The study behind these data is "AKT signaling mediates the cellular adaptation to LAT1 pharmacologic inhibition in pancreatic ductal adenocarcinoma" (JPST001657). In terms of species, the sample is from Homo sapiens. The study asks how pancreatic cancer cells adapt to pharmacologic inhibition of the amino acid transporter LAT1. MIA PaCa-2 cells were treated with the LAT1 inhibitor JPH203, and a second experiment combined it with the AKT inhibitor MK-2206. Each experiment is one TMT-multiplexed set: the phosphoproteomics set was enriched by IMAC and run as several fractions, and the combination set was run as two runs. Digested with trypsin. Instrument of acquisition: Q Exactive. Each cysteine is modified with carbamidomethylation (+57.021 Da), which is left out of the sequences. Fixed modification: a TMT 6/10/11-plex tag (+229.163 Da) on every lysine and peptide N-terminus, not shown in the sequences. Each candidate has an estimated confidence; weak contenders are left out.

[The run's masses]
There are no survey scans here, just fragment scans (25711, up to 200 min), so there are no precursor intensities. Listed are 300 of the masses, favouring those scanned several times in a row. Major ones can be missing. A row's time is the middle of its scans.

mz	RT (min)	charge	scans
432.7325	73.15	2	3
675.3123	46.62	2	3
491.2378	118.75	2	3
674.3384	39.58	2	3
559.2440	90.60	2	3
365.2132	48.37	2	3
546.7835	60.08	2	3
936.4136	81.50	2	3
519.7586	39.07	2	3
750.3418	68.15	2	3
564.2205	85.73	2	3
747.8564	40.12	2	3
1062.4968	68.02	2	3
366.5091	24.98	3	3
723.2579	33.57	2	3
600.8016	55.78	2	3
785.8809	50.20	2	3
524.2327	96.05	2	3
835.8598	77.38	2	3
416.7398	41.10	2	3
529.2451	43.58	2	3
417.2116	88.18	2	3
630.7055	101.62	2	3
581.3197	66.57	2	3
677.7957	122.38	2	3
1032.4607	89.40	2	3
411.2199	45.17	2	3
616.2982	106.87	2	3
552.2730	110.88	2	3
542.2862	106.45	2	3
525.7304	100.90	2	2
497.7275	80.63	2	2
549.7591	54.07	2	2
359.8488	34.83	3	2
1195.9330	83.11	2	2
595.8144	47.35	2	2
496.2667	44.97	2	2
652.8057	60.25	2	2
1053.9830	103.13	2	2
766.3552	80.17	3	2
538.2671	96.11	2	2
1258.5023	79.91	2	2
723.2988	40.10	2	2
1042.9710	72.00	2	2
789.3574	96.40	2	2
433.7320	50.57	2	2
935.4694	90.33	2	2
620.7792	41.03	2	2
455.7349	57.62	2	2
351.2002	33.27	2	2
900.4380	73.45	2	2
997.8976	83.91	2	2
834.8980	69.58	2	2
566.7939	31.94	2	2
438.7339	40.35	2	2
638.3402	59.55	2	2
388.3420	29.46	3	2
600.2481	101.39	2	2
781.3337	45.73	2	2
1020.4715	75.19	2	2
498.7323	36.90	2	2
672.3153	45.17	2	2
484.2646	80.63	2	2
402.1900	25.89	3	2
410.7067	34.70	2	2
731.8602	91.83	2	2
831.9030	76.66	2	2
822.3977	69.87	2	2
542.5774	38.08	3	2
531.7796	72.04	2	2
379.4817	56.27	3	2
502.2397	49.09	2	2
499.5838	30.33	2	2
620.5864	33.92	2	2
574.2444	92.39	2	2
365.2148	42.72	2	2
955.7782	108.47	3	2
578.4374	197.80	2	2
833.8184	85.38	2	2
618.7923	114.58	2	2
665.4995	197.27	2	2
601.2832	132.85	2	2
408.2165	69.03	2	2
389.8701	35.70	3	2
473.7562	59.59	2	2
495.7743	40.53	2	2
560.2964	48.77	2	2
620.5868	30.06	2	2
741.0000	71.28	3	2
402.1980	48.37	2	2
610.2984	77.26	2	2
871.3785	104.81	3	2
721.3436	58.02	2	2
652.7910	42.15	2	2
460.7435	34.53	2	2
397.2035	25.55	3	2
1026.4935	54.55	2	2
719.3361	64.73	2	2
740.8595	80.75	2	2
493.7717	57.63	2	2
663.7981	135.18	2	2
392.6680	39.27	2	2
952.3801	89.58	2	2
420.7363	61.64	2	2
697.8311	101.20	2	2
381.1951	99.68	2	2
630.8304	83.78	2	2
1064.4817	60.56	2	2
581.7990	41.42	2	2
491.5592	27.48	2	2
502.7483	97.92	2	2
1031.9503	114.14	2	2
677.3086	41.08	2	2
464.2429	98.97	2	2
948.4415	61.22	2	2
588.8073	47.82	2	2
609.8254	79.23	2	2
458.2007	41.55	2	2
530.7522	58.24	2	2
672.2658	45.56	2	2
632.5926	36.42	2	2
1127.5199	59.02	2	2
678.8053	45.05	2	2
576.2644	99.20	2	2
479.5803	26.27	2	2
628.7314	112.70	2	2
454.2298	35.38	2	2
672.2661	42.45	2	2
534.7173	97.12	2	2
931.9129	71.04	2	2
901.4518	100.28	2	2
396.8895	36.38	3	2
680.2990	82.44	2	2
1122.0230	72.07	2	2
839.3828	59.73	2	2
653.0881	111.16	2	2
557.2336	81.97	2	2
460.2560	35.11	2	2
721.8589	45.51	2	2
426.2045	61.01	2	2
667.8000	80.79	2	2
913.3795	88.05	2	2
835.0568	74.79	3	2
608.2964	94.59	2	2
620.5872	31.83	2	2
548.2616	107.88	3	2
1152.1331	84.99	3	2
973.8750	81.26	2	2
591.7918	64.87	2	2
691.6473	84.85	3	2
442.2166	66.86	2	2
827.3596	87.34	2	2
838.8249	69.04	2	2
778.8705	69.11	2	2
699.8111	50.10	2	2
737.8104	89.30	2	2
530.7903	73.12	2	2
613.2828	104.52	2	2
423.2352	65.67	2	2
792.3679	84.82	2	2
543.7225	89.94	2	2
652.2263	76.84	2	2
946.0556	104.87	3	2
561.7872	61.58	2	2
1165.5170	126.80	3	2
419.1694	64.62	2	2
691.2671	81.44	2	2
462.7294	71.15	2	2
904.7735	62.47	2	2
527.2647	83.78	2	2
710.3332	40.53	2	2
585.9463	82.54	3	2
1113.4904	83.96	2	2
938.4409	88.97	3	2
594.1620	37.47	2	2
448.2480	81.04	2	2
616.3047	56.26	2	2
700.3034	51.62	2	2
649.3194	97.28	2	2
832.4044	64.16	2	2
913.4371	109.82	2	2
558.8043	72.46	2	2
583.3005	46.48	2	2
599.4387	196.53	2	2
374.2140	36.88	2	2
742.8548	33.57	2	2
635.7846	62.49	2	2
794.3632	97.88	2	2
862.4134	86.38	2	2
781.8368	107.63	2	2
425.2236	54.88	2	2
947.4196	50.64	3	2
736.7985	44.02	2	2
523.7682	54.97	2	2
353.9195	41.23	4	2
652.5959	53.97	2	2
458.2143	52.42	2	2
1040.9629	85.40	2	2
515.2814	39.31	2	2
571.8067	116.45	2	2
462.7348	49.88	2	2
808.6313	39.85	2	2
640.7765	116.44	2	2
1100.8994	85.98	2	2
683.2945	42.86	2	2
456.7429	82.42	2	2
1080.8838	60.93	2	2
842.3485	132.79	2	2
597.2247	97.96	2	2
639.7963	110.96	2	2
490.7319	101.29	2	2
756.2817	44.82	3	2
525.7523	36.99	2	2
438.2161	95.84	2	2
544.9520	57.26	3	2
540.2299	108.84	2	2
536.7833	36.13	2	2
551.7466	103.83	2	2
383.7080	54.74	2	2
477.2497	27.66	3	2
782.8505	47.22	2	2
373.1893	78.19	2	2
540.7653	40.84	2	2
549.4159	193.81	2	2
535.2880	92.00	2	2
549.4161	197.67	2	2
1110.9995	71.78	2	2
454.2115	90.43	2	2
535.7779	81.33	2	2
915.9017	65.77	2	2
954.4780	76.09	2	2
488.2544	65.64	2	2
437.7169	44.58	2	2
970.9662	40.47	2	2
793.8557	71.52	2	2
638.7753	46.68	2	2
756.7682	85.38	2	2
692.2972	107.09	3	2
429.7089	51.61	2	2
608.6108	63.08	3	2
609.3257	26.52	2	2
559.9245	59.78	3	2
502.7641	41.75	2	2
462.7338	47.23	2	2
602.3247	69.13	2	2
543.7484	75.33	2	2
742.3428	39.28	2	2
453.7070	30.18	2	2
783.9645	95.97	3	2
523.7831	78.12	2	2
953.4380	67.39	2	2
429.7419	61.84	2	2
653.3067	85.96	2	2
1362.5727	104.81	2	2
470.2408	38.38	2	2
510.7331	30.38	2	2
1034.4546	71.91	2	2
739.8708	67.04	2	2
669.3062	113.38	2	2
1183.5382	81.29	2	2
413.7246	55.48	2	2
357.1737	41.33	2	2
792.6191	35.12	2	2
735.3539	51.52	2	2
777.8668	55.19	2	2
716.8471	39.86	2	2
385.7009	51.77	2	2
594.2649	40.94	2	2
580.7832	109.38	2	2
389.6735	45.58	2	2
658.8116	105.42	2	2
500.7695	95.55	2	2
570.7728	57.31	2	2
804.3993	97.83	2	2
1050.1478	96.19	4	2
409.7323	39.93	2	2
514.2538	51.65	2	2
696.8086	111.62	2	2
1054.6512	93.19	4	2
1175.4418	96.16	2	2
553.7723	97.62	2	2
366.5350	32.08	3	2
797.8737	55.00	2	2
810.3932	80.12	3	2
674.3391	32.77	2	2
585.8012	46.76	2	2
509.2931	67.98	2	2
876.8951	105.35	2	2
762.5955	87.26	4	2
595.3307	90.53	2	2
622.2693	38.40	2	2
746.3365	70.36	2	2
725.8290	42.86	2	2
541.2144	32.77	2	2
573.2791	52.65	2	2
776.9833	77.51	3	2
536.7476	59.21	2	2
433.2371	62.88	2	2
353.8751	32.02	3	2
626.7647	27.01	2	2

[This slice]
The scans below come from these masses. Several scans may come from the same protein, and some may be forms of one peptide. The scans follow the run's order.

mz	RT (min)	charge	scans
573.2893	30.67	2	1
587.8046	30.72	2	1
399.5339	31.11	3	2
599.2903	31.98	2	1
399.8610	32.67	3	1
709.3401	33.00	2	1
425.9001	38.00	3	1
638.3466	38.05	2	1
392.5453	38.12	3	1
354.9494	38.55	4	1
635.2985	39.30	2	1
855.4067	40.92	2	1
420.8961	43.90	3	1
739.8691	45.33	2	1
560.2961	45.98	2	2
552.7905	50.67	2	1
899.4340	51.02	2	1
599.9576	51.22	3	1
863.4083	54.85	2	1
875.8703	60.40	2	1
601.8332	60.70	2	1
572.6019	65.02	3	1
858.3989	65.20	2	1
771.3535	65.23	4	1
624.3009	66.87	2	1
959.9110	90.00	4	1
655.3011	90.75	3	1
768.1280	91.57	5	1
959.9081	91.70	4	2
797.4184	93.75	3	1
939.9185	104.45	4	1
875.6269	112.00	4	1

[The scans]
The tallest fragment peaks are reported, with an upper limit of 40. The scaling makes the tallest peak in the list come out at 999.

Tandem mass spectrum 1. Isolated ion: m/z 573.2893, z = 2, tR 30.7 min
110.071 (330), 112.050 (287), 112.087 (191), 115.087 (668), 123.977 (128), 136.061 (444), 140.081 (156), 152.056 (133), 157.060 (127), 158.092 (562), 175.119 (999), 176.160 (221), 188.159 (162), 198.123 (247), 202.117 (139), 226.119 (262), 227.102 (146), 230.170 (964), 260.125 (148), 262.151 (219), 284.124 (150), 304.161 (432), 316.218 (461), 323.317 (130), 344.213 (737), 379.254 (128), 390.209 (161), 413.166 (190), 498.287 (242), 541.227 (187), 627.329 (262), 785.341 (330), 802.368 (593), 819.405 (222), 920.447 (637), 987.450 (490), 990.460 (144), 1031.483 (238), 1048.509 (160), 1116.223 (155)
Assignments:
mz,ion
112.087,immonium R-NH3
158.092,y1-NH3
175.119,y1
230.170,tag ion
262.151,y2
284.124,int(PGE)
316.218,a1
344.213,b1
390.209,y3
413.166,int(PGEE)
498.287,b3
541.227,int(PGEEQ)
627.329,b4
785.341,y7-NH3
802.368,y7
Peptide call: NPGEEQSR 0.85
Source protein: Corepressor interacting with RBPJ 1 (CIR1, Q86X95)

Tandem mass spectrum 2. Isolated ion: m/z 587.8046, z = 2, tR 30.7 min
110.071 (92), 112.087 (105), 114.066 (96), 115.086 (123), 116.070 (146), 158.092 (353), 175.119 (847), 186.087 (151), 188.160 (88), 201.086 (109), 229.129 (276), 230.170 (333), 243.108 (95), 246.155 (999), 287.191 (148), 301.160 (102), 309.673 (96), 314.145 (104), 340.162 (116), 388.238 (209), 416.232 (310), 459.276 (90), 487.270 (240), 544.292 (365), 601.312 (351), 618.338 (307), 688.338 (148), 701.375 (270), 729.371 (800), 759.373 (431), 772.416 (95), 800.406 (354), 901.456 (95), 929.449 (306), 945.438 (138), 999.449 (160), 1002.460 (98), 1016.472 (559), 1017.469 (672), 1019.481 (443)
Assignments:
mz,ion
112.087,immonium R-NH3
158.092,y1-NH3
175.119,y1
186.087,int(GQ)
201.086,int(EA)
229.129,y2-NH3
230.170,tag ion
243.108,int(GGQ)
246.155,y2
287.191,b1
314.145,int(AGGQ)
388.238,a2
416.232,b2
459.276,a3
487.270,b3
544.292,b4
601.312,b5
688.338,y7
701.375,a6
729.371,b6
759.373,y8
772.416,a7
800.406,b7
901.456,a8
929.449,b8
Peptide call: GEAGGQAEAR 0.99
Source protein: Cell growth regulator with EF hand domain protein 1 (CGREF1, Q99674)

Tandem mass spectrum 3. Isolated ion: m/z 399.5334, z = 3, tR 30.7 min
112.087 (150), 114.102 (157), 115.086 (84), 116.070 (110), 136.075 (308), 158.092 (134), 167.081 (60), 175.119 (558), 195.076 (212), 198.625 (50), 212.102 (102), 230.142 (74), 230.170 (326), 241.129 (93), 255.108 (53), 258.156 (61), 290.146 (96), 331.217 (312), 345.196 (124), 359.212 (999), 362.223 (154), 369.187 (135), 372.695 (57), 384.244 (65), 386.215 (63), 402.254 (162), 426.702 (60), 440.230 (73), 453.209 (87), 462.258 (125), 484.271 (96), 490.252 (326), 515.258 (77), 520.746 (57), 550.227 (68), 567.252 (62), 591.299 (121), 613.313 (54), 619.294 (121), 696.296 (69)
Assignments:
mz,ion
112.087,immonium R-NH3
136.075,immonium Y
158.092,y1-NH3
175.119,y1
230.170,tag ion
290.146,y2
345.196,b1
372.695,b4^2+
426.702,y6^2+
453.209,y3
484.271,b2-NH3
550.227,y4-NH3
567.252,y4
613.313,b3-NH3
696.296,y5
Peptide call: DRENYDR 0.99
Source protein: Probable ATP-dependent RNA helicase DDX5 (DDX5, P17844)

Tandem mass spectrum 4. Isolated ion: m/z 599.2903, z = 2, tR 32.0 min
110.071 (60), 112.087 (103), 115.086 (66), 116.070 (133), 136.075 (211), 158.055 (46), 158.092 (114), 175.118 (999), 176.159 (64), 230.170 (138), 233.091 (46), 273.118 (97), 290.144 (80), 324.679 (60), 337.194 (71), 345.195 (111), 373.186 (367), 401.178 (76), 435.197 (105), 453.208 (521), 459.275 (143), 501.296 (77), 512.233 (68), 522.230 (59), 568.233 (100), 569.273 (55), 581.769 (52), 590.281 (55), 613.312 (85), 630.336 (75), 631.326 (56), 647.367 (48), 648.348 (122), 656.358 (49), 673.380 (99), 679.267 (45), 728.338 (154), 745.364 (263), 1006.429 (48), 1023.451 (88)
Compared with scan 3, this peptide measures about 0.99 Da heavier. The peaks in common include scan 3's b1, y1, y2 and y3. Shifted by that mass, divided by the ion's charge: that scan's b4^2+ to 373.186, y4 to 568.233.
Assignments:
mz,ion
112.087,immonium R-NH3
136.075,immonium Y
158.092,y1-NH3
175.118,y1
230.170,tag ion
273.118,y2-NH3
290.144,y2
345.195,b1
373.186,b4^2+
401.178,int(REN[Deamidated])
435.197,y3-H2O
453.208,y3
501.296,b2
512.233,b6^2+
568.233,y4
590.281,precursor-H2O^2+
613.312,b3-NH3
630.336,b3
679.267,y5-H2O
728.338,b4-NH3
745.364,b4
1006.429,b6-NH3
1023.451,b6
Peptide call: DREN[Deamidated]YDR 0.99
Source protein: Probable ATP-dependent RNA helicase DDX5 (DDX5, P17844)

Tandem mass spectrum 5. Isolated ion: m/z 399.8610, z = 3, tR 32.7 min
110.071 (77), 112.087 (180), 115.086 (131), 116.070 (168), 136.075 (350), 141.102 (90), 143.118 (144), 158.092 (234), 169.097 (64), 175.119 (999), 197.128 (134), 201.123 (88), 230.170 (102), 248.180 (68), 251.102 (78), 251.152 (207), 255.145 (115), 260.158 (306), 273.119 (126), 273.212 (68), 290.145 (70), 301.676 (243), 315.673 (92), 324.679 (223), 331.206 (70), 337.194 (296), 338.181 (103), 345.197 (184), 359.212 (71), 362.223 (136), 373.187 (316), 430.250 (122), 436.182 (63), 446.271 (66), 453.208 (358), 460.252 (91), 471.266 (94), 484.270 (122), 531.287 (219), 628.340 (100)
Same neutral mass as scan 4, at another charge. The peaks in common include scan 4's b1, b4^2+, y1, y2 and y3.
Assignments:
mz,ion
112.087,immonium R-NH3
136.075,immonium Y
158.092,y1-NH3
175.119,y1
230.170,tag ion
251.152,b2^2+
273.119,y2-NH3
290.145,y2
315.673,b3^2+
345.197,b1
373.187,b4^2+
436.182,y3-NH3
453.208,y3
484.270,b2-NH3
Peptide call: DREN[Deamidated]YDR 0.99
Source protein: Probable ATP-dependent RNA helicase DDX5 (DDX5, P17844)

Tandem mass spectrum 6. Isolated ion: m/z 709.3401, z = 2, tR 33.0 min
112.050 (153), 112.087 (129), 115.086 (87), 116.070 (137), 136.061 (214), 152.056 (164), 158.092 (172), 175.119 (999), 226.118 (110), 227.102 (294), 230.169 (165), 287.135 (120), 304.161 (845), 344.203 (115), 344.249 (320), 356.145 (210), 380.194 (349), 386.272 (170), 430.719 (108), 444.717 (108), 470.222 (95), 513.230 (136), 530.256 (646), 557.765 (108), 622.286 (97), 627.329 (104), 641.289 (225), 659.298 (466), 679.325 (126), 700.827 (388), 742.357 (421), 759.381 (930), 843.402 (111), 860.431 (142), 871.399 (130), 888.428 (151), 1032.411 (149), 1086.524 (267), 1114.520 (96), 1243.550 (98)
Assignments:
mz,ion
112.087,immonium R-NH3
158.092,y1-NH3
175.119,y1
227.102,int(EP)
230.169,tag ion
287.135,y2-NH3
304.161,y2
356.145,int(EPE)
380.194,b4^2+
386.272,b1
444.717,b5^2+
513.230,y4-NH3
530.256,y4
557.765,b7^2+
622.286,b8^2+
627.329,b3-NH3
641.289,y5-H2O
659.298,y5
700.827,precursor-NH3^2+
742.357,b4-NH3
759.381,b4
860.431,a5
871.399,b5-NH3
888.428,b5
1032.411,y8
1086.524,a7
1114.520,b7
Peptide call: REEDEPEER 0.99
Source protein: Heterogeneous nuclear ribonucleoprotein U-like protein 2 (HNRNPUL2, Q1KMD3)

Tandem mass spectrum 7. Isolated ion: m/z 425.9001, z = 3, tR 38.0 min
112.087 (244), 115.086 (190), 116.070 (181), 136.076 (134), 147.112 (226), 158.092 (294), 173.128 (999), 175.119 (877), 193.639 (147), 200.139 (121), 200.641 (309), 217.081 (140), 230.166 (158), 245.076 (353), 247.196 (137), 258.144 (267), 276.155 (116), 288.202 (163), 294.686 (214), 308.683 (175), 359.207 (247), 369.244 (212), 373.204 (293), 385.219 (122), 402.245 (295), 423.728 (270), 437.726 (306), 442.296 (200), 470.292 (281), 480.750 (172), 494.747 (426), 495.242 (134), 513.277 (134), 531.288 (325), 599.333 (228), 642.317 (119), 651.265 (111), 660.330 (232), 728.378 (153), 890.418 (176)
Assignments:
mz,ion
112.087,immonium R-NH3
158.092,y1-NH3
175.119,y1
193.639,b1^2+
288.202,y2
308.683,b3^2+
373.204,b4^2+
385.219,y3-NH3
402.245,y3
437.726,b5^2+
470.292,b2-NH3
494.747,b6^2+
513.277,y4-H2O
531.288,y4
599.333,b3-NH3
642.317,y5-H2O
660.330,y5
728.378,b4-NH3
890.418,y7
Peptide call: RTEEENLR 0.99
Source protein: Cellular tumor antigen p53 (TP53, P04637)

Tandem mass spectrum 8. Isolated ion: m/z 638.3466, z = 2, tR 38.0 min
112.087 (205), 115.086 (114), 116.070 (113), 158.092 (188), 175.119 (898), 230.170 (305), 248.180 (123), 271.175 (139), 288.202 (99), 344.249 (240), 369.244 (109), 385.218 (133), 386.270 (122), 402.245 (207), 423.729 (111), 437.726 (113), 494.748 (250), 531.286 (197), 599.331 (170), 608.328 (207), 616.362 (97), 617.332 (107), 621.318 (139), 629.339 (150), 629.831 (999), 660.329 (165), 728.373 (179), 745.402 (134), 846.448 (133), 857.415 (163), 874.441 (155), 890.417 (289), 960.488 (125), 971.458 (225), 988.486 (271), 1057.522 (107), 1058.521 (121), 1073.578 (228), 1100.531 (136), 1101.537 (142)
The same neutral mass as scan 7, at another charge and at about the same time. The peaks in common include that scan's b5^2+, b6^2+, y1, y2, y3, y4, y5 and y7.
Assignments:
mz,ion
112.087,immonium R-NH3
158.092,y1-NH3
175.119,y1
230.170,tag ion
271.175,y2-NH3
288.202,y2
385.218,y3-NH3
386.270,b1
402.245,y3
437.726,b5^2+
494.748,b6^2+
531.286,y4
599.331,b3-NH3
616.362,b3
629.339,precursor-H2O^2+
629.831,precursor-NH3^2+
660.329,y5
728.373,b4-NH3
745.402,b4
846.448,a5
857.415,b5-NH3
874.441,b5
890.417,y7
960.488,a6
971.458,b6-NH3
988.486,b6
Peptide call: RTEEENLR 0.99
Source protein: Cellular tumor antigen p53 (TP53, P04637)

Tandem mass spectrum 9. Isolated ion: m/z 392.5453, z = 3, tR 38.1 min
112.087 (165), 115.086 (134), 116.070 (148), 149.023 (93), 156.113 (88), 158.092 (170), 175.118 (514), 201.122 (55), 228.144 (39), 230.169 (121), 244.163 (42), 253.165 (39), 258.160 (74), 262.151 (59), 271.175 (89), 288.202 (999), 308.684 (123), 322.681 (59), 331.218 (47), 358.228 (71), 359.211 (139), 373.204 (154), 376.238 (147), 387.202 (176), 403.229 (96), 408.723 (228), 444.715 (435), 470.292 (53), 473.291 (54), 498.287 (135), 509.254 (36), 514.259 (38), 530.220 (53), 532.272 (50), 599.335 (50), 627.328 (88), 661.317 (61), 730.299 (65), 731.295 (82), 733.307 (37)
Assignments:
mz,ion
112.087,immonium R-NH3
158.092,y1-NH3
175.118,y1
230.169,tag ion
258.160,b2^2+
271.175,y2-NH3
288.202,y2
322.681,b3^2+
331.218,a1
359.211,b1
387.202,b4^2+
403.229,y3
444.715,b5^2+
498.287,b2-NH3
514.259,y4-H2O
530.220,int(REED)
532.272,y4
627.328,b3-NH3
661.317,y5
Peptide call: EREEDLR 0.99
Source protein: Ras-related GTP-binding protein A (RRAGA, Q7L523) (or a close relative)

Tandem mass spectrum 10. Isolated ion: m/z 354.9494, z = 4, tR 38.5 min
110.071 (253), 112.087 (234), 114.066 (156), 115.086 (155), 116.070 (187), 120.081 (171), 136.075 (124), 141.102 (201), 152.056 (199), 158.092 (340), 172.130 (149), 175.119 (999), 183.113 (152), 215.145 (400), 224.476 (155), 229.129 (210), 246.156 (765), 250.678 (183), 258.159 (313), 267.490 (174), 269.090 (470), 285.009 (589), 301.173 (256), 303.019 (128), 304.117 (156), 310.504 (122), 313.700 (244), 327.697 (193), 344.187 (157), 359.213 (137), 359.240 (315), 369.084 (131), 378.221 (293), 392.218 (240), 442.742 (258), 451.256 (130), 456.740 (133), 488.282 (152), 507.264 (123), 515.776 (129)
Assignments:
mz,ion
112.087,immonium R-NH3
158.092,y1-NH3
175.119,y1
224.476,b3^3+
229.129,y2-NH3
246.156,y2
267.490,b4^3+
310.504,b5^3+
327.697,b3-NH3^2+
359.240,y3
392.218,b4-NH3^2+
456.740,b5-NH3^2+
488.282,y4
Peptide call: RREEEELAR 0.80
Source protein: GRB10-interacting GYF protein 2 (GIGYF2, Q6Y7W6), if the peptide is right

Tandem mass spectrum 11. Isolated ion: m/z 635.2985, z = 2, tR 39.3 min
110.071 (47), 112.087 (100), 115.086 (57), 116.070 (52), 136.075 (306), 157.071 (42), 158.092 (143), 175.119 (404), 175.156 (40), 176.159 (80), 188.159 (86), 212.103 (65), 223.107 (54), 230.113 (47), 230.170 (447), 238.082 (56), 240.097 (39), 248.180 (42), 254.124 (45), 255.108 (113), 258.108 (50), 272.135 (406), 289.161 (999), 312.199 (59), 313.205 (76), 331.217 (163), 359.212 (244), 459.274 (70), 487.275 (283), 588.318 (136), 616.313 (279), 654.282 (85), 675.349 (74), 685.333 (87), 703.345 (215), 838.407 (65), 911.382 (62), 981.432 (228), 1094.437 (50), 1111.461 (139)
Assignments:
mz,ion
112.087,immonium R-NH3
136.075,immonium Y
158.092,y1-NH3
175.119,y1
230.113,int(QE-CO)
230.170,tag ion
240.097,int(QE-H2O)
258.108,int(QE)
272.135,y2-NH3
289.161,y2
331.217,a1
359.212,b1
459.274,a2
487.275,b2
588.318,a3
616.313,b3
654.282,y5
675.349,a4
685.333,b4-H2O
703.345,b4
911.382,y7
981.432,b6
Peptide call: EQESYDNR 0.99
Source protein: Corepressor interacting with RBPJ 1 (CIR1, Q86X95)

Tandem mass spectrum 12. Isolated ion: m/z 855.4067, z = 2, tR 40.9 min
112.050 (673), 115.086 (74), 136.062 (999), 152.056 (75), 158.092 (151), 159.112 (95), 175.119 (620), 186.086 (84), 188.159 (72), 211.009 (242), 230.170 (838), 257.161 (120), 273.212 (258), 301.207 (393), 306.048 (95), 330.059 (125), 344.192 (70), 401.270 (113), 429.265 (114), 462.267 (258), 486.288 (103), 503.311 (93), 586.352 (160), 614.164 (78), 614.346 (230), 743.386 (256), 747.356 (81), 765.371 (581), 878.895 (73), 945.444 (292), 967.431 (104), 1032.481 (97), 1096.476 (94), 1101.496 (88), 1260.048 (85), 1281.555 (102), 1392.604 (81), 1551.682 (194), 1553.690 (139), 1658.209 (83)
Assignments:
mz,ion
158.092,y1-NH3
175.119,y1
186.086,int(QG)
230.170,tag ion
257.161,y2-NH3
273.212,a1
301.207,b1
344.192,y3-NH3
401.270,a2
429.265,b2
462.267,y4
486.288,b3
586.352,a4
614.346,b4
743.386,b5
747.356,y7-H2O
765.371,y7
945.444,b7
967.431,y9
1032.481,b8
1096.476,y10
1101.496,b9-H2O
1281.555,y12
Peptide call: AQGQESDSSETSVR 0.99
Source protein: Histone-lysine N-methyltransferase 2A (KMT2A, Q03164)

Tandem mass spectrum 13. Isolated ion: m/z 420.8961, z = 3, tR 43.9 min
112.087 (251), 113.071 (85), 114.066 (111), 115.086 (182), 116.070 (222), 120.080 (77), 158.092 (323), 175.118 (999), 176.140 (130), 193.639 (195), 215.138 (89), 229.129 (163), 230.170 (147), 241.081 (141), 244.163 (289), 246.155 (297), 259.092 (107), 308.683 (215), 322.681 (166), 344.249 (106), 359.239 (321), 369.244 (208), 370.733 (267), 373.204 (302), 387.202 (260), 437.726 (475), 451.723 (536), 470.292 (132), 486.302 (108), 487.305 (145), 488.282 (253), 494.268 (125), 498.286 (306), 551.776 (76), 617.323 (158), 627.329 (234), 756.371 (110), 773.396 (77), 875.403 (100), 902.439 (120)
Assignments:
mz,ion
112.087,immonium R-NH3
158.092,y1-NH3
175.118,y1
193.639,b1^2+
229.129,y2-NH3
230.170,tag ion
241.081,int(EE-H2O)
246.155,y2
259.092,int(EE)
322.681,b3^2+
359.239,y3
387.202,b4^2+
451.723,b5^2+
488.282,y4
498.286,b2-NH3
617.323,y5
627.329,b3-NH3
756.371,b4-NH3
773.396,b4
875.403,y7
902.439,b5
Peptide call: REEEELAR 0.99
Source protein: GRB10-interacting GYF protein 2 (GIGYF2, Q6Y7W6)

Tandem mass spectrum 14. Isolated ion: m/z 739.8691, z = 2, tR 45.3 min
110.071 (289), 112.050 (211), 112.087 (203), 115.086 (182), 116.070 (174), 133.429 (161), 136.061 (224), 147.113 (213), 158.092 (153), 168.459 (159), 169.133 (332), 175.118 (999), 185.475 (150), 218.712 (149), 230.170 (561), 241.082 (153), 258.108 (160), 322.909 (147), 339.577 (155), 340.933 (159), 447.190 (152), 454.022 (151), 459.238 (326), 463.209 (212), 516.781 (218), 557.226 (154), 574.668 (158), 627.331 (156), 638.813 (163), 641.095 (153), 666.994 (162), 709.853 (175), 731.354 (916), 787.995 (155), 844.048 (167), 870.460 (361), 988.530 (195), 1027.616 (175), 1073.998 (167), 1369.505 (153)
Assignments: nothing assigned
Peptide call: unknown

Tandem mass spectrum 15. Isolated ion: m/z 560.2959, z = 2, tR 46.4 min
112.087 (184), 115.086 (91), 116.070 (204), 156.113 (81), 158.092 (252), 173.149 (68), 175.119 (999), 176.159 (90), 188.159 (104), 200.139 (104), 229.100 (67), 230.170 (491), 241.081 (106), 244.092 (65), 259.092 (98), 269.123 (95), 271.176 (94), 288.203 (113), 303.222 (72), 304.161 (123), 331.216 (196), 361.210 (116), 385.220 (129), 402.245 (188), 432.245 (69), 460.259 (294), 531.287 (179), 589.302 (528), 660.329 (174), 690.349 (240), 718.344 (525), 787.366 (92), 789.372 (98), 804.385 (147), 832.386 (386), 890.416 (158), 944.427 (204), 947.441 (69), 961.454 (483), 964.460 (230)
Compared with scan 7, the neutral mass is about 156.10 Da lighter. The peaks in common include that scan's y1, y2, y3, y4 and y5.
Assignments:
mz,ion
112.087,immonium R-NH3
158.092,y1-NH3
175.119,y1
230.170,tag ion
241.081,int(EE-H2O)
244.092,int(EN)
259.092,int(EE)
271.176,y2-NH3
288.203,y2
303.222,a1
331.216,b1
385.220,y3-NH3
402.245,y3
460.259,b2
531.287,y4
589.302,b3
660.329,y5
690.349,a4
718.344,b4
789.372,y6
832.386,b5
Peptide call: TEEENLR 0.99
Source protein: Cellular tumor antigen p53 (TP53, P04637)

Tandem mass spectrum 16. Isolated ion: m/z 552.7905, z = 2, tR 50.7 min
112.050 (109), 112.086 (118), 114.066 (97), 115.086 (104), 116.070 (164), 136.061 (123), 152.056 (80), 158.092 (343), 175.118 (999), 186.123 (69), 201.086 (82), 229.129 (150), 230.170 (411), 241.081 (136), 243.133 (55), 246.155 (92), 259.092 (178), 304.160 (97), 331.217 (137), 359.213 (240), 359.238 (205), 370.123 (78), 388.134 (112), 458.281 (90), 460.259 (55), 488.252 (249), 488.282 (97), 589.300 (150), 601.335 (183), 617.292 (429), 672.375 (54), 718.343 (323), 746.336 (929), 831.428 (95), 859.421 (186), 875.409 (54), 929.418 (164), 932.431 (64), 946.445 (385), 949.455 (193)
Against scan 13, the neutral mass is about 156.10 Da lighter. The peaks in common include that scan's y1, y2, y3 and y4. Moved by the same mass: that scan's b4 to 617.292 (b3 here), b5 to 746.336 (b4 here).
Assignments:
mz,ion
112.086,immonium R-NH3
158.092,y1-NH3
175.118,y1
229.129,y2-NH3
230.170,tag ion
241.081,int(EE-H2O)
243.133,int(EL)
246.155,y2
259.092,int(EE)
331.217,a1
359.213,b1
359.238,y3
370.123,int(EEE-H2O)
388.134,int(EEE)
460.259,a2
488.252,b2
488.282,y4
589.300,a3
617.292,b3
718.343,a4
746.336,b4
831.428,a5
859.421,b5
Peptide call: EEEELAR 0.98
Source protein: GRB10-interacting GYF protein 2 (GIGYF2, Q6Y7W6) (or a close relative)

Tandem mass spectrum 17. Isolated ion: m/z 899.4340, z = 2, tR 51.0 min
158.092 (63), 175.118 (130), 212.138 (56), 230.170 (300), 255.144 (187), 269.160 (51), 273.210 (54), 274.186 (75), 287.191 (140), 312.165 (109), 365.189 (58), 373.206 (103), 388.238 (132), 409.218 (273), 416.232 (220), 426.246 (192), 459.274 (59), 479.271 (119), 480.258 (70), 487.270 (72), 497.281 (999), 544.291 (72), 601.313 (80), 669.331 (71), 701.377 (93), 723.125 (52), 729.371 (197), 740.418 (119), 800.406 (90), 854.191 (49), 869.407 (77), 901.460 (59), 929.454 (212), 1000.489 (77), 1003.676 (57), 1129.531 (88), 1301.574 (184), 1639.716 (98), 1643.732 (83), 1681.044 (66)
Assignments:
mz,ion
158.092,y1-NH3
175.118,y1
230.170,tag ion
255.144,y2-NH3
287.191,b1
312.165,y3-NH3
388.238,a2
409.218,y4-NH3
416.232,b2
426.246,y4
459.274,a3
480.258,y5-NH3
487.270,b3
497.281,y5
544.291,b4
601.313,b5
669.331,y7
701.377,a6
729.371,b6
800.406,b7
869.407,y9
901.460,a8
929.454,b8
1000.489,b9
1129.531,b10
1301.574,b12
Peptide call: GEAGGQAEAEGDAPGPR 0.99
Source protein: Cell growth regulator with EF hand domain protein 1 (CGREF1, Q99674)

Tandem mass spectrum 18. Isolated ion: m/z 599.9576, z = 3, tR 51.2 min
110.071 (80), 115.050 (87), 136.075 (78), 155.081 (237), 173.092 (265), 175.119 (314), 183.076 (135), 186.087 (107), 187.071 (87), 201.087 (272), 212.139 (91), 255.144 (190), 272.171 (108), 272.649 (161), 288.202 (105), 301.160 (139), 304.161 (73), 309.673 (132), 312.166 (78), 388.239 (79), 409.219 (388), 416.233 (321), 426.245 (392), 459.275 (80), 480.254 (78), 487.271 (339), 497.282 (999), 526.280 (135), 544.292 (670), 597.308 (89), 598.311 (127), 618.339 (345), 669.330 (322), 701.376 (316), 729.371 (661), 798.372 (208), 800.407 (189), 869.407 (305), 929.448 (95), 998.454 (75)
The same neutral mass as scan 17, at another charge and at about the same time. Recurring here: scan 17's b6, b7, b8, y1, y4, y5, y7 and y9.
Assignments:
mz,ion
115.050,int(GG)
155.081,int(PG)
173.092,int(EA-CO)
175.119,y1
183.076,int(EA-H2O)
186.087,int(GQ)
187.071,int(EG)
201.087,int(EA)
255.144,y2-NH3
272.171,y2
312.166,y3-NH3
388.239,a2
409.219,y4-NH3
416.233,b2
426.245,y4
459.275,a3
480.254,y5-NH3
487.271,b3
497.282,y5
526.280,b4-H2O
544.292,b4
669.330,y7
701.376,a6
729.371,b6
798.372,y8
800.407,b7
869.407,y9
929.448,b8
998.454,y10
Peptide call: GEAGGQAEAEGDAPGPR 0.99
Source protein: Cell growth regulator with EF hand domain protein 1 (CGREF1, Q99674)

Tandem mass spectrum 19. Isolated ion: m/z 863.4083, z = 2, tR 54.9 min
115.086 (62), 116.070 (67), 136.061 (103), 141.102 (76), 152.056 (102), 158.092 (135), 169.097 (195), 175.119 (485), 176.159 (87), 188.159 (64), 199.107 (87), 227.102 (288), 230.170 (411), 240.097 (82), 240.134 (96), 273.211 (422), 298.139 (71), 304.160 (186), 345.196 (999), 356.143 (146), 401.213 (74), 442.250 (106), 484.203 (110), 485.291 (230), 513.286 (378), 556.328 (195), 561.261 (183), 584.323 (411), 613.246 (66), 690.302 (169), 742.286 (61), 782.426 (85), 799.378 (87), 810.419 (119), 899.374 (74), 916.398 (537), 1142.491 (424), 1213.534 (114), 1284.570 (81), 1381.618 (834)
Assignments:
mz,ion
141.102,int(PA-CO)
158.092,y1-NH3
169.097,int(PA)
175.119,y1
199.107,int(PE-CO)
227.102,int(PE)
230.170,tag ion
240.134,int(PAA)
298.139,int(APE)
304.160,y2
345.196,b1
356.143,int(EPE)
442.250,b2
484.203,int(PEEQ)
485.291,a3
513.286,b3
556.328,a4
561.261,y4
584.323,b4
613.246,int(PEEQE)
690.302,y5
742.286,int(PEEQEE)
782.426,a6
810.419,b6
899.374,y7-NH3
916.398,y7
1142.491,y9
1213.534,y10
1284.570,y11
1381.618,y12
Peptide call: DPAAPEPEEQEER 0.99
Source protein: Ubiquitin-conjugating enzyme E2 E3 (UBE2E3, Q969T4)

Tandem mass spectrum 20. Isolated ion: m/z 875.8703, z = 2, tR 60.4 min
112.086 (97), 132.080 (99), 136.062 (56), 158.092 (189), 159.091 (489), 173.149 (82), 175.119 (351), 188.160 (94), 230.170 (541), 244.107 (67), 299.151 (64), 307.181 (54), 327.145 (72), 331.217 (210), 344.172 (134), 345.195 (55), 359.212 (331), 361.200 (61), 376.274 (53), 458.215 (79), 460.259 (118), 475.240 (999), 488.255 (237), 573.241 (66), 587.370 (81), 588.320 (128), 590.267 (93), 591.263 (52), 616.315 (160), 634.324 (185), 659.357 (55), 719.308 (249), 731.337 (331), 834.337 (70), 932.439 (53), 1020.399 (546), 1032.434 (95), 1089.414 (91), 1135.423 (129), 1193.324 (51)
Assignments:
mz,ion
112.086,immonium R-NH3
158.092,y1-NH3
159.091,immonium W
175.119,y1
230.170,tag ion
244.107,int(GW)
331.217,a1
344.172,y2-NH3
359.212,b1
361.200,y2
458.215,y4-NH3
460.259,a2
475.240,y4
488.255,b2
573.241,y5-NH3
588.320,a3
590.267,y5
616.315,b3
719.308,y6
731.337,b4
834.337,y7
1020.399,y9
1032.434,b7
1135.423,y10
Peptide call: EEQN[Deamidated]GEDEDGGWR 0.99
Source protein: GRB10-interacting GYF protein 2 (GIGYF2, Q6Y7W6)

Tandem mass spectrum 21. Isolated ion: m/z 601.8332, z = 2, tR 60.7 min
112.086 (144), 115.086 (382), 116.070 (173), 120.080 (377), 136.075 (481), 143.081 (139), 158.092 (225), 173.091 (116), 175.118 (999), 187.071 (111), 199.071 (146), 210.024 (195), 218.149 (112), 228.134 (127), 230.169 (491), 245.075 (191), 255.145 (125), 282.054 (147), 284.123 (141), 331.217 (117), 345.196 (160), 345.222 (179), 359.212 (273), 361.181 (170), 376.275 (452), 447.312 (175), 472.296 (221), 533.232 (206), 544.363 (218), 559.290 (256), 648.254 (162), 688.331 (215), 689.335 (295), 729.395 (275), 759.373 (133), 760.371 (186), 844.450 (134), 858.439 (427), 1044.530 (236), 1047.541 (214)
Assignments:
mz,ion
112.086,immonium R-NH3
158.092,y1-NH3
175.118,y1
230.169,tag ion
331.217,a1
345.222,y3
359.212,b1
472.296,b2
729.395,b4
844.450,y7
858.439,b5
Peptide call: ELQEEVAR 0.95
Source protein: Ubiquitin carboxyl-terminal hydrolase 54 (USP54, Q70EL1) (or a close relative)

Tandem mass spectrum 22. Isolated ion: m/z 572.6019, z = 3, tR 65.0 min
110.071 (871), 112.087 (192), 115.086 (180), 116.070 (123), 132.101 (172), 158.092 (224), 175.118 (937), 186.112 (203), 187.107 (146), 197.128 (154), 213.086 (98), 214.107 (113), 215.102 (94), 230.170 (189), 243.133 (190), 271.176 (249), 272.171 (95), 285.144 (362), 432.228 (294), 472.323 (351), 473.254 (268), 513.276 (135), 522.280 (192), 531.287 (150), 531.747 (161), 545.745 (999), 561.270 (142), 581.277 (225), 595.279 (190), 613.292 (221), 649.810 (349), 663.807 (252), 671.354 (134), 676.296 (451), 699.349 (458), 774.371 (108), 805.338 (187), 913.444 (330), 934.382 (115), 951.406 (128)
Assignments:
mz,ion
110.071,immonium H
112.087,immonium R-NH3
132.101,y1
230.170,tag ion
243.133,y2-H2O
432.228,b2
522.280,int(ERVH)
545.745,b7^2+
561.270,b3
595.279,b8^2+
663.807,b9^2+
676.296,b4
805.338,b5
934.382,b6
Peptide call: SDEDEERVHEEL 0.99
Source protein: Peptidyl-prolyl cis-trans isomerase FKBP10 (FKBP10, Q96AY3)

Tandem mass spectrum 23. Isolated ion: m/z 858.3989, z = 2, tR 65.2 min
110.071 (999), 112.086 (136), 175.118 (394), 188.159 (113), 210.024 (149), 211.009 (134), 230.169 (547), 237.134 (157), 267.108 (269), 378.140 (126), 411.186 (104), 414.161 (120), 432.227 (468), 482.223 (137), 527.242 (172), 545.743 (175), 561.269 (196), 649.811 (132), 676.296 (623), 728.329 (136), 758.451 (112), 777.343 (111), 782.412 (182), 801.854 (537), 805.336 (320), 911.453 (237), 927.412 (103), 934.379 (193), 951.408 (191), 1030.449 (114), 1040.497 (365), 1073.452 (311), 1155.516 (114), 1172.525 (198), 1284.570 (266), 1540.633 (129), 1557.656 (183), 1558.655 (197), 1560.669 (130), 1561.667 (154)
The same neutral mass as scan 22, at another charge and at about the same time. Shared peaks include scan 22's b2, b3, b4, b5, b6 and b7^2+.
Assignments:
mz,ion
110.071,immonium H
112.086,immonium R-NH3
230.169,tag ion
237.134,int(VH)
267.108,int(HE)
432.227,b2
527.242,y4
545.743,b7^2+
561.269,b3
676.296,b4
728.329,b10^2+
777.343,a5
782.412,y6
805.336,b5
911.453,y7
934.379,b6
1040.497,y8
1073.452,b7-NH3
1155.516,y9
1172.525,b8-NH3
1284.570,y10
Peptide call: SDEDEERVHEEL 0.99
Source protein: Peptidyl-prolyl cis-trans isomerase FKBP10 (FKBP10, Q96AY3)

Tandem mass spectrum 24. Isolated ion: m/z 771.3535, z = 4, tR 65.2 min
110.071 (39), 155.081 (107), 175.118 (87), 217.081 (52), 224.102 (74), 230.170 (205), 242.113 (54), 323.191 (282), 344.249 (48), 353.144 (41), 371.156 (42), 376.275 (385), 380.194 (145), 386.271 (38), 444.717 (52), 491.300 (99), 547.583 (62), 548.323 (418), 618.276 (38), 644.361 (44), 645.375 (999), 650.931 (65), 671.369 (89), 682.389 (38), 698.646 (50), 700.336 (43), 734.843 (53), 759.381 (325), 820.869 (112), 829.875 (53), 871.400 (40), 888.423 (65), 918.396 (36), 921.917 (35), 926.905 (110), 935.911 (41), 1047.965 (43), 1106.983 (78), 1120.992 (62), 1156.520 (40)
Relative to scan 6, the neutral mass is about 1664.72 Da heavier. Shared peaks include that scan's b1, b4, b4^2+, b5 and b5^2+.
Assignments:
mz,ion
155.081,int(PG)
217.081,int(SE)
224.102,int(PGS-H2O)
230.170,tag ion
242.113,int(PGS)
323.191,y4^2+
371.156,int(PGSE)
376.275,y1
380.194,b4^2+
386.271,b1
444.717,b5^2+
491.300,y2
548.323,y3
644.361,b3
645.375,y4
700.336,b9^2+
734.843,b10-H3PO4^2+
759.381,b4
820.869,b12-H3PO4^2+
871.400,b5-NH3
888.423,b5
935.911,b14-H3PO4^2+
1120.992,b18-H3PO4^2+
Peptide call: REEDEPEERS[Phospho]GDETPGSEVPGDK 0.60; alternatively REEDEPEERSGDET[Phospho]PGSEVPGDK 0.40
Too few site-determining ions to place the modification firmly.
Source protein: Heterogeneous nuclear ribonucleoprotein U-like protein 2 (HNRNPUL2, Q1KMD3)

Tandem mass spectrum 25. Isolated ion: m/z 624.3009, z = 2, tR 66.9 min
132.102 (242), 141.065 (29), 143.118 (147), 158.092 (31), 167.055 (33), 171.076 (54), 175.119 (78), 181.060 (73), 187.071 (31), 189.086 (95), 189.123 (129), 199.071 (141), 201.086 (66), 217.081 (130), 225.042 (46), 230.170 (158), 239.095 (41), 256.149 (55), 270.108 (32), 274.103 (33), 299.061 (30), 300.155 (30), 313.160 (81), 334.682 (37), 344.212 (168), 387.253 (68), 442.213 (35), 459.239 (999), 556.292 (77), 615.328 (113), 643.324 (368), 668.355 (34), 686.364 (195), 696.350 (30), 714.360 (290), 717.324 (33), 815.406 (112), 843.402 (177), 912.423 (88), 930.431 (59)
Assignments:
mz,ion
132.102,y1
187.071,int(EG)
189.086,int(ES-CO)
189.123,y2
199.071,int(ES-H2O)
201.086,int(AE)
217.081,int(ES)
230.170,tag ion
274.103,int(SEG)
300.155,y3-H2O
344.212,b1
442.213,b2-NH3
459.239,b2
556.292,b3
615.328,a4
643.324,b4
686.364,a5
696.350,b5-H2O
714.360,b5
815.406,a6
843.402,b6
912.423,b7-H2O
930.431,b7
Peptide call: NDPSAESEGL 0.99
Source protein: Corrinoid adenosyltransferase MMAB (MMAB, Q96EY8)

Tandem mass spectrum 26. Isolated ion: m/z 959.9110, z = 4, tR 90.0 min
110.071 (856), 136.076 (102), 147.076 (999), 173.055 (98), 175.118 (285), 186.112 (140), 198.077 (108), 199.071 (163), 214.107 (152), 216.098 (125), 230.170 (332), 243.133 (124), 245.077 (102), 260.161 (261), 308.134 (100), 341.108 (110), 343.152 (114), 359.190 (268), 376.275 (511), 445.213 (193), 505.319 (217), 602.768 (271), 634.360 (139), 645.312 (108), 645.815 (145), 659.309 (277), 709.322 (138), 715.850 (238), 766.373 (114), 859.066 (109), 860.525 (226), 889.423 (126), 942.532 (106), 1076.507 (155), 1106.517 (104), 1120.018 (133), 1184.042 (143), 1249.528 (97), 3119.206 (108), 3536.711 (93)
Assignments:
mz,ion
110.071,immonium H
147.076,y1
173.055,int(DG)
216.098,int(SQ)
230.170,tag ion
243.133,y2-NH3
245.077,int(DE)
260.161,y2
359.190,b4^2+
445.213,b6^2+
602.768,b9^2+
659.309,b10^2+
715.850,b11^2+
766.373,b12^2+
889.423,b6
1184.042,b19-H3PO4^2+
Peptide call: TRDDGDEEGLLTHS[Phospho]EEELEHSQDTDADDGALQ 0.75; alternatively TRDDGDEEGLLTHSEEELEHS[Phospho]QDTDADDGALQ 0.05; alternatively TRDDGDEEGLLTHSEEELEHSQDT[Phospho]DADDGALQ 0.05
Too few site-determining ions to place the modification firmly.
Source protein: RNA-binding protein Raly (RALY, Q9UKM9)

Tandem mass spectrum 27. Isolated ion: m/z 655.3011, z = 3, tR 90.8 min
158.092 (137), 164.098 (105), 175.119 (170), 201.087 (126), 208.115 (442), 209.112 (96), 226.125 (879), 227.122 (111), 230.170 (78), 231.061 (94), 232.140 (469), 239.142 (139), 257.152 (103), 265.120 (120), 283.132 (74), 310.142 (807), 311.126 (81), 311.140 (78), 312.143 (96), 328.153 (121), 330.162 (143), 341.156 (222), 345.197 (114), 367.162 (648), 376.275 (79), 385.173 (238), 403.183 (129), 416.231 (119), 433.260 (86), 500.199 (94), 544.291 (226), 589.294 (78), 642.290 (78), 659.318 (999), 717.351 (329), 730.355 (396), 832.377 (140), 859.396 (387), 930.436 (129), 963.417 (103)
Assignments:
mz,ion
158.092,y1-NH3
175.119,y1
201.087,int(AE)
230.170,tag ion
232.140,y2
345.197,b1
416.231,b2
544.291,b3
589.294,y5
642.290,b4-NH3
659.318,b4
717.351,y7
730.355,b5
832.377,y8
859.396,b6
930.436,b7
963.417,y9
Peptide call: DAQDAEAAMDGAELDGR 0.99
Source protein: Serine/arginine-rich splicing factor 8 (SRSF8, Q9BRL6)

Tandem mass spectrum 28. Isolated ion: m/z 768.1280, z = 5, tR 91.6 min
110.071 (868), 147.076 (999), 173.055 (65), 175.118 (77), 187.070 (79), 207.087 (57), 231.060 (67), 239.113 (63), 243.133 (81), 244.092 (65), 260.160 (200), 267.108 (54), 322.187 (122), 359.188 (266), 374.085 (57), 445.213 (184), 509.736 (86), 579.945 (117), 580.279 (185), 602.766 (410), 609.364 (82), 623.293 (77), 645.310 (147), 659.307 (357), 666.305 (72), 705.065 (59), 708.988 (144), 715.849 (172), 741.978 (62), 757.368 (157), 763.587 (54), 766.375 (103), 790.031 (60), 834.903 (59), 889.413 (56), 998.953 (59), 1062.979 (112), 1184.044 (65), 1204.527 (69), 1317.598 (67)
Assignments:
mz,ion
110.071,immonium H
147.076,y1
173.055,int(DG)
187.070,int(EG)
231.060,int(DD)
239.113,int(TH)
243.133,y2-NH3
244.092,int(QD)
260.160,y2
267.108,int(EH)
359.188,b4^2+
445.213,b6^2+
509.736,b7^2+
602.766,b9^2+
659.307,b10^2+
715.849,b11^2+
757.368,b5-NH3
766.375,b12^2+
834.903,b13^2+
889.413,b6
1062.979,b17-H3PO4^2+
1184.044,b19-H3PO4^2+
1204.527,b9
1317.598,b10
Peptide call: TRDDGDEEGLLTHS[Phospho]EEELEHSQDTDADDGALQ 0.70; alternatively TRDDGDEEGLLT[Phospho]HSEEELEHSQDTDADDGALQ 0.10
Too few site-determining ions to place the modification firmly.
Source protein: RNA-binding protein Raly (RALY, Q9UKM9)

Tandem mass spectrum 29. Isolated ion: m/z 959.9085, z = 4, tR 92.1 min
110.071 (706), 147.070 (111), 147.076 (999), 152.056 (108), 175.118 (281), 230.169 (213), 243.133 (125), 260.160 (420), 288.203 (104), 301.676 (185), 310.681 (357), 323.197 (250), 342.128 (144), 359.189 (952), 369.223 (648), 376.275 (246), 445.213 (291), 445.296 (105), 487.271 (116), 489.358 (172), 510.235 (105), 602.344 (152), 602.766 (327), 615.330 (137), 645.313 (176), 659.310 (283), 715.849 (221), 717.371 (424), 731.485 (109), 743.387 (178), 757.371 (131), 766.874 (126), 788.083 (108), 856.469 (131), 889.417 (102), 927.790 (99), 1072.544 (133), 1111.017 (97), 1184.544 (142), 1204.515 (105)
Assignments:
mz,ion
110.071,immonium H
147.076,y1
230.169,tag ion
243.133,y2-NH3
260.160,y2
301.676,b3^2+
359.189,b4^2+
445.213,b6^2+
602.344,b3
602.766,b9^2+
659.310,b10^2+
715.849,b11^2+
717.371,b4
757.371,b5-NH3
889.417,b6
1204.515,b9
Peptide call: TRDDGDEEGLLT[Phospho]HSEEELEHSQDTDADDGALQ 0.50; alternatively TRDDGDEEGLLTHSEEELEHS[Phospho]QDTDADDGALQ 0.15; alternatively TRDDGDEEGLLTHS[Phospho]EEELEHSQDTDADDGALQ 0.15; alternatively TRDDGDEEGLLTHSEEELEHSQDT[Phospho]DADDGALQ 0.10
Too few site-determining ions to place the modification firmly.
Source protein: RNA-binding protein Raly (RALY, Q9UKM9)

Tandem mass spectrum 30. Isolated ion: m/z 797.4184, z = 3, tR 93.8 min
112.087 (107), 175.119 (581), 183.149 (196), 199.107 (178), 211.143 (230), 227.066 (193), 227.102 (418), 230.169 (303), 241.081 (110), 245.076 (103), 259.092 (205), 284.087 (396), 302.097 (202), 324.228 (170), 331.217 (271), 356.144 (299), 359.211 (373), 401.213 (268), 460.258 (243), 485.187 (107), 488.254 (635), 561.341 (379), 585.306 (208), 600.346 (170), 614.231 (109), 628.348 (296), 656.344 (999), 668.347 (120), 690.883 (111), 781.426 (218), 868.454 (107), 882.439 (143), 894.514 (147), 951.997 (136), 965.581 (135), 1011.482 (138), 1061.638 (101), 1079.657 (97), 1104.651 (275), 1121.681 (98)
Assignments:
mz,ion
112.087,immonium R-NH3
175.119,y1
183.149,int(PL-CO)
199.107,int(EP-CO)
211.143,int(PL)
227.102,int(EP)
230.169,tag ion
241.081,int(EE-H2O)
259.092,int(EE)
324.228,int(PLL)
331.217,a1
356.144,int(PEE)
359.211,b1
401.213,y3
460.258,a2
485.187,int(PEEE)
488.254,b2
561.341,y9^2+
585.306,b3
614.231,int(PEEEE)
628.348,a4
656.344,b4
668.347,y5-NH3
781.426,y6-NH3
882.439,b6
894.514,y7-NH3
951.997,y16^2+
1011.482,b7
1104.651,y9-NH3
1121.681,y9
Peptide call: EEPAPEEEEPLLLQRPER 0.99
Source protein: U3 small nucleolar RNA-associated protein 14 homolog A (UTP14A, Q9BVJ6)

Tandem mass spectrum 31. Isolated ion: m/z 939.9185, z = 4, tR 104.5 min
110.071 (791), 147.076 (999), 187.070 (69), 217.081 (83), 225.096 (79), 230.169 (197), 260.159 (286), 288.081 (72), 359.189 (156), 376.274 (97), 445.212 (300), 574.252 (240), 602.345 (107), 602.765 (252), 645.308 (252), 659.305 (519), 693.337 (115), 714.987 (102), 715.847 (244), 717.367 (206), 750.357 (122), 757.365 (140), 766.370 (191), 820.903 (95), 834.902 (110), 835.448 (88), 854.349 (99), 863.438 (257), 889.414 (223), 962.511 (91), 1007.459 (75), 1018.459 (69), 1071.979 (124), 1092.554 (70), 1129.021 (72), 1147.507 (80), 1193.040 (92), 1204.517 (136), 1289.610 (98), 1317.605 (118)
Assignments:
mz,ion
110.071,immonium H
147.076,y1
187.070,int(EG)
217.081,int(SE)
225.096,int(HS)
230.169,tag ion
260.159,y2
288.081,int(DDG)
359.189,b4^2+
445.212,b6^2+
574.252,b8^2+
602.345,b3
602.765,b9^2+
659.305,b10^2+
714.987,b17^3+
715.847,b11^2+
717.367,b4
757.365,b5-NH3
766.370,b12^2+
834.902,b13^2+
889.414,b6
1007.459,b16^2+
1018.459,b7
1071.979,b17^2+
1147.507,b8
1193.040,b19^2+
1204.517,b9
1289.610,a10
1317.605,b10
Peptide call: TRDDGDEEGLLTHSEEELEHSQDTDADDGALQ 0.90
Source protein: RNA-binding protein Raly (RALY, Q9UKM9)

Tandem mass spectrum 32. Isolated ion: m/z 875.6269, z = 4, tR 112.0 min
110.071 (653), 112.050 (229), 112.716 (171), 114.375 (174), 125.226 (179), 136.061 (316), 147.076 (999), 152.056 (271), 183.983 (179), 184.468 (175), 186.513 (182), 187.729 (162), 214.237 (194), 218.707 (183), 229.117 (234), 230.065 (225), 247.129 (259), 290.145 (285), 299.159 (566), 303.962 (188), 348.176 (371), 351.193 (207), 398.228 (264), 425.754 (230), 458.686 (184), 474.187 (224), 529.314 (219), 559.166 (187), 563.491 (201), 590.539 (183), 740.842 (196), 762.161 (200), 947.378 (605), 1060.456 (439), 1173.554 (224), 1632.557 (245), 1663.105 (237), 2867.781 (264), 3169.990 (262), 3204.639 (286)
Assignments:
mz,ion
110.071,immonium H
147.076,y1
740.842,b12-H2O^2+
947.378,b7
1060.456,b8
1173.554,b9
Peptide call: DDGDEEGLLTHSEEELEHSQDTDADDGALQ 0.60
Source protein: RNA-binding protein Raly (RALY, Q9UKM9), if the peptide is right

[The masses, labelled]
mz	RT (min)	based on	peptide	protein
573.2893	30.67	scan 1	NPGEEQSR	CIR1
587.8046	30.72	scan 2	GEAGGQAEAR	CGREF1
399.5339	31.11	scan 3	DRENYDR	DDX5
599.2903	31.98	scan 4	DREN[Deamidated]YDR	DDX5
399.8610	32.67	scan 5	DREN[Deamidated]YDR	DDX5
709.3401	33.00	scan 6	REEDEPEER	HNRNPUL2
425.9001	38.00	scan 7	RTEEENLR	TP53
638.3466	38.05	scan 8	RTEEENLR	TP53
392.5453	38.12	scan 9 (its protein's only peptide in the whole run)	EREEDLR	RRAGA (or a close relative) (rests on one peptide)
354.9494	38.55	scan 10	RREEEELAR (uncertain)	GIGYF2, if the peptide is right
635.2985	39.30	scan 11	EQESYDNR	CIR1
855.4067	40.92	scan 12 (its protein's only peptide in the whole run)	AQGQESDSSETSVR	KMT2A (rests on one peptide)
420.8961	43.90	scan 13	REEEELAR	GIGYF2
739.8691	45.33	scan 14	no label	-
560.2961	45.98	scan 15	TEEENLR	TP53
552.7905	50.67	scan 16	EEEELAR	GIGYF2 (or a close relative)
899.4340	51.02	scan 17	GEAGGQAEAEGDAPGPR	CGREF1
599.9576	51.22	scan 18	GEAGGQAEAEGDAPGPR	CGREF1
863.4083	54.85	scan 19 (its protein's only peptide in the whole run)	DPAAPEPEEQEER	UBE2E3 (rests on one peptide)
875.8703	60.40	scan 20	EEQN[Deamidated]GEDEDGGWR	GIGYF2
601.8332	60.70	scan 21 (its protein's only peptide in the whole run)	ELQEEVAR	USP54 (or a close relative) (rests on one peptide)
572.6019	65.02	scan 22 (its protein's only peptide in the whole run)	SDEDEERVHEEL	FKBP10 (rests on one peptide)
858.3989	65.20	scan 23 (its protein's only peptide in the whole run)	SDEDEERVHEEL	FKBP10 (rests on one peptide)
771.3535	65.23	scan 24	REEDEPEERS[Phospho]GDETPGSEVPGDK (site uncertain)	HNRNPUL2
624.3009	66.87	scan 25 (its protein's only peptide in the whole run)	NDPSAESEGL	MMAB (rests on one peptide)
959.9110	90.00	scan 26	TRDDGDEEGLLTHS[Phospho]EEELEHSQDTDADDGALQ (site uncertain)	RALY
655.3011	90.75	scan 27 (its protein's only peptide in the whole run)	DAQDAEAAMDGAELDGR	SRSF8 (rests on one peptide)
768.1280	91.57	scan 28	TRDDGDEEGLLTHS[Phospho]EEELEHSQDTDADDGALQ (site uncertain)	RALY
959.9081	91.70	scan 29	TRDDGDEEGLLT[Phospho]HSEEELEHSQDTDADDGALQ (site uncertain)	RALY
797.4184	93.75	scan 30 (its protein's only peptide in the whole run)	EEPAPEEEEPLLLQRPER	UTP14A (rests on one peptide)
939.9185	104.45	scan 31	TRDDGDEEGLLTHSEEELEHSQDTDADDGALQ	RALY
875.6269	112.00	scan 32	DDGDEEGLLTHSEEELEHSQDTDADDGALQ (uncertain)	RALY, if the peptide is right

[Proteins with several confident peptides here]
- Scans 1 and 11: 2 peptides of Corepressor interacting with RBPJ 1 (CIR1, Q86X95). These scans cover residues 49-56 and 410-417 of its 450 residues.
- Scans 2, 17 and 18: 2 peptides of Cell growth regulator with EF hand domain protein 1 (CGREF1, Q99674). These scans cover residues 240-256 and 274-283 of its 318 residues.
- Scans 6 and 24: 2 peptides of Heterogeneous nuclear ribonucleoprotein U-like protein 2 (HNRNPUL2, Q1KMD3). These scans cover residues 152-174 of its 747 residues.
- Scans 7, 8 and 15: 2 peptides of Cellular tumor antigen p53 (TP53, P04637). These scans cover residues 283-290 of its 393 residues.
- Scans 13, 16 and 20: 3 peptides of GRB10-interacting GYF protein 2 (GIGYF2, Q6Y7W6). These scans cover residues 209-221 and 780-787 of its 1299 residues. 1 of the peptides could also come from a close relative. Scan 10 may belong here too.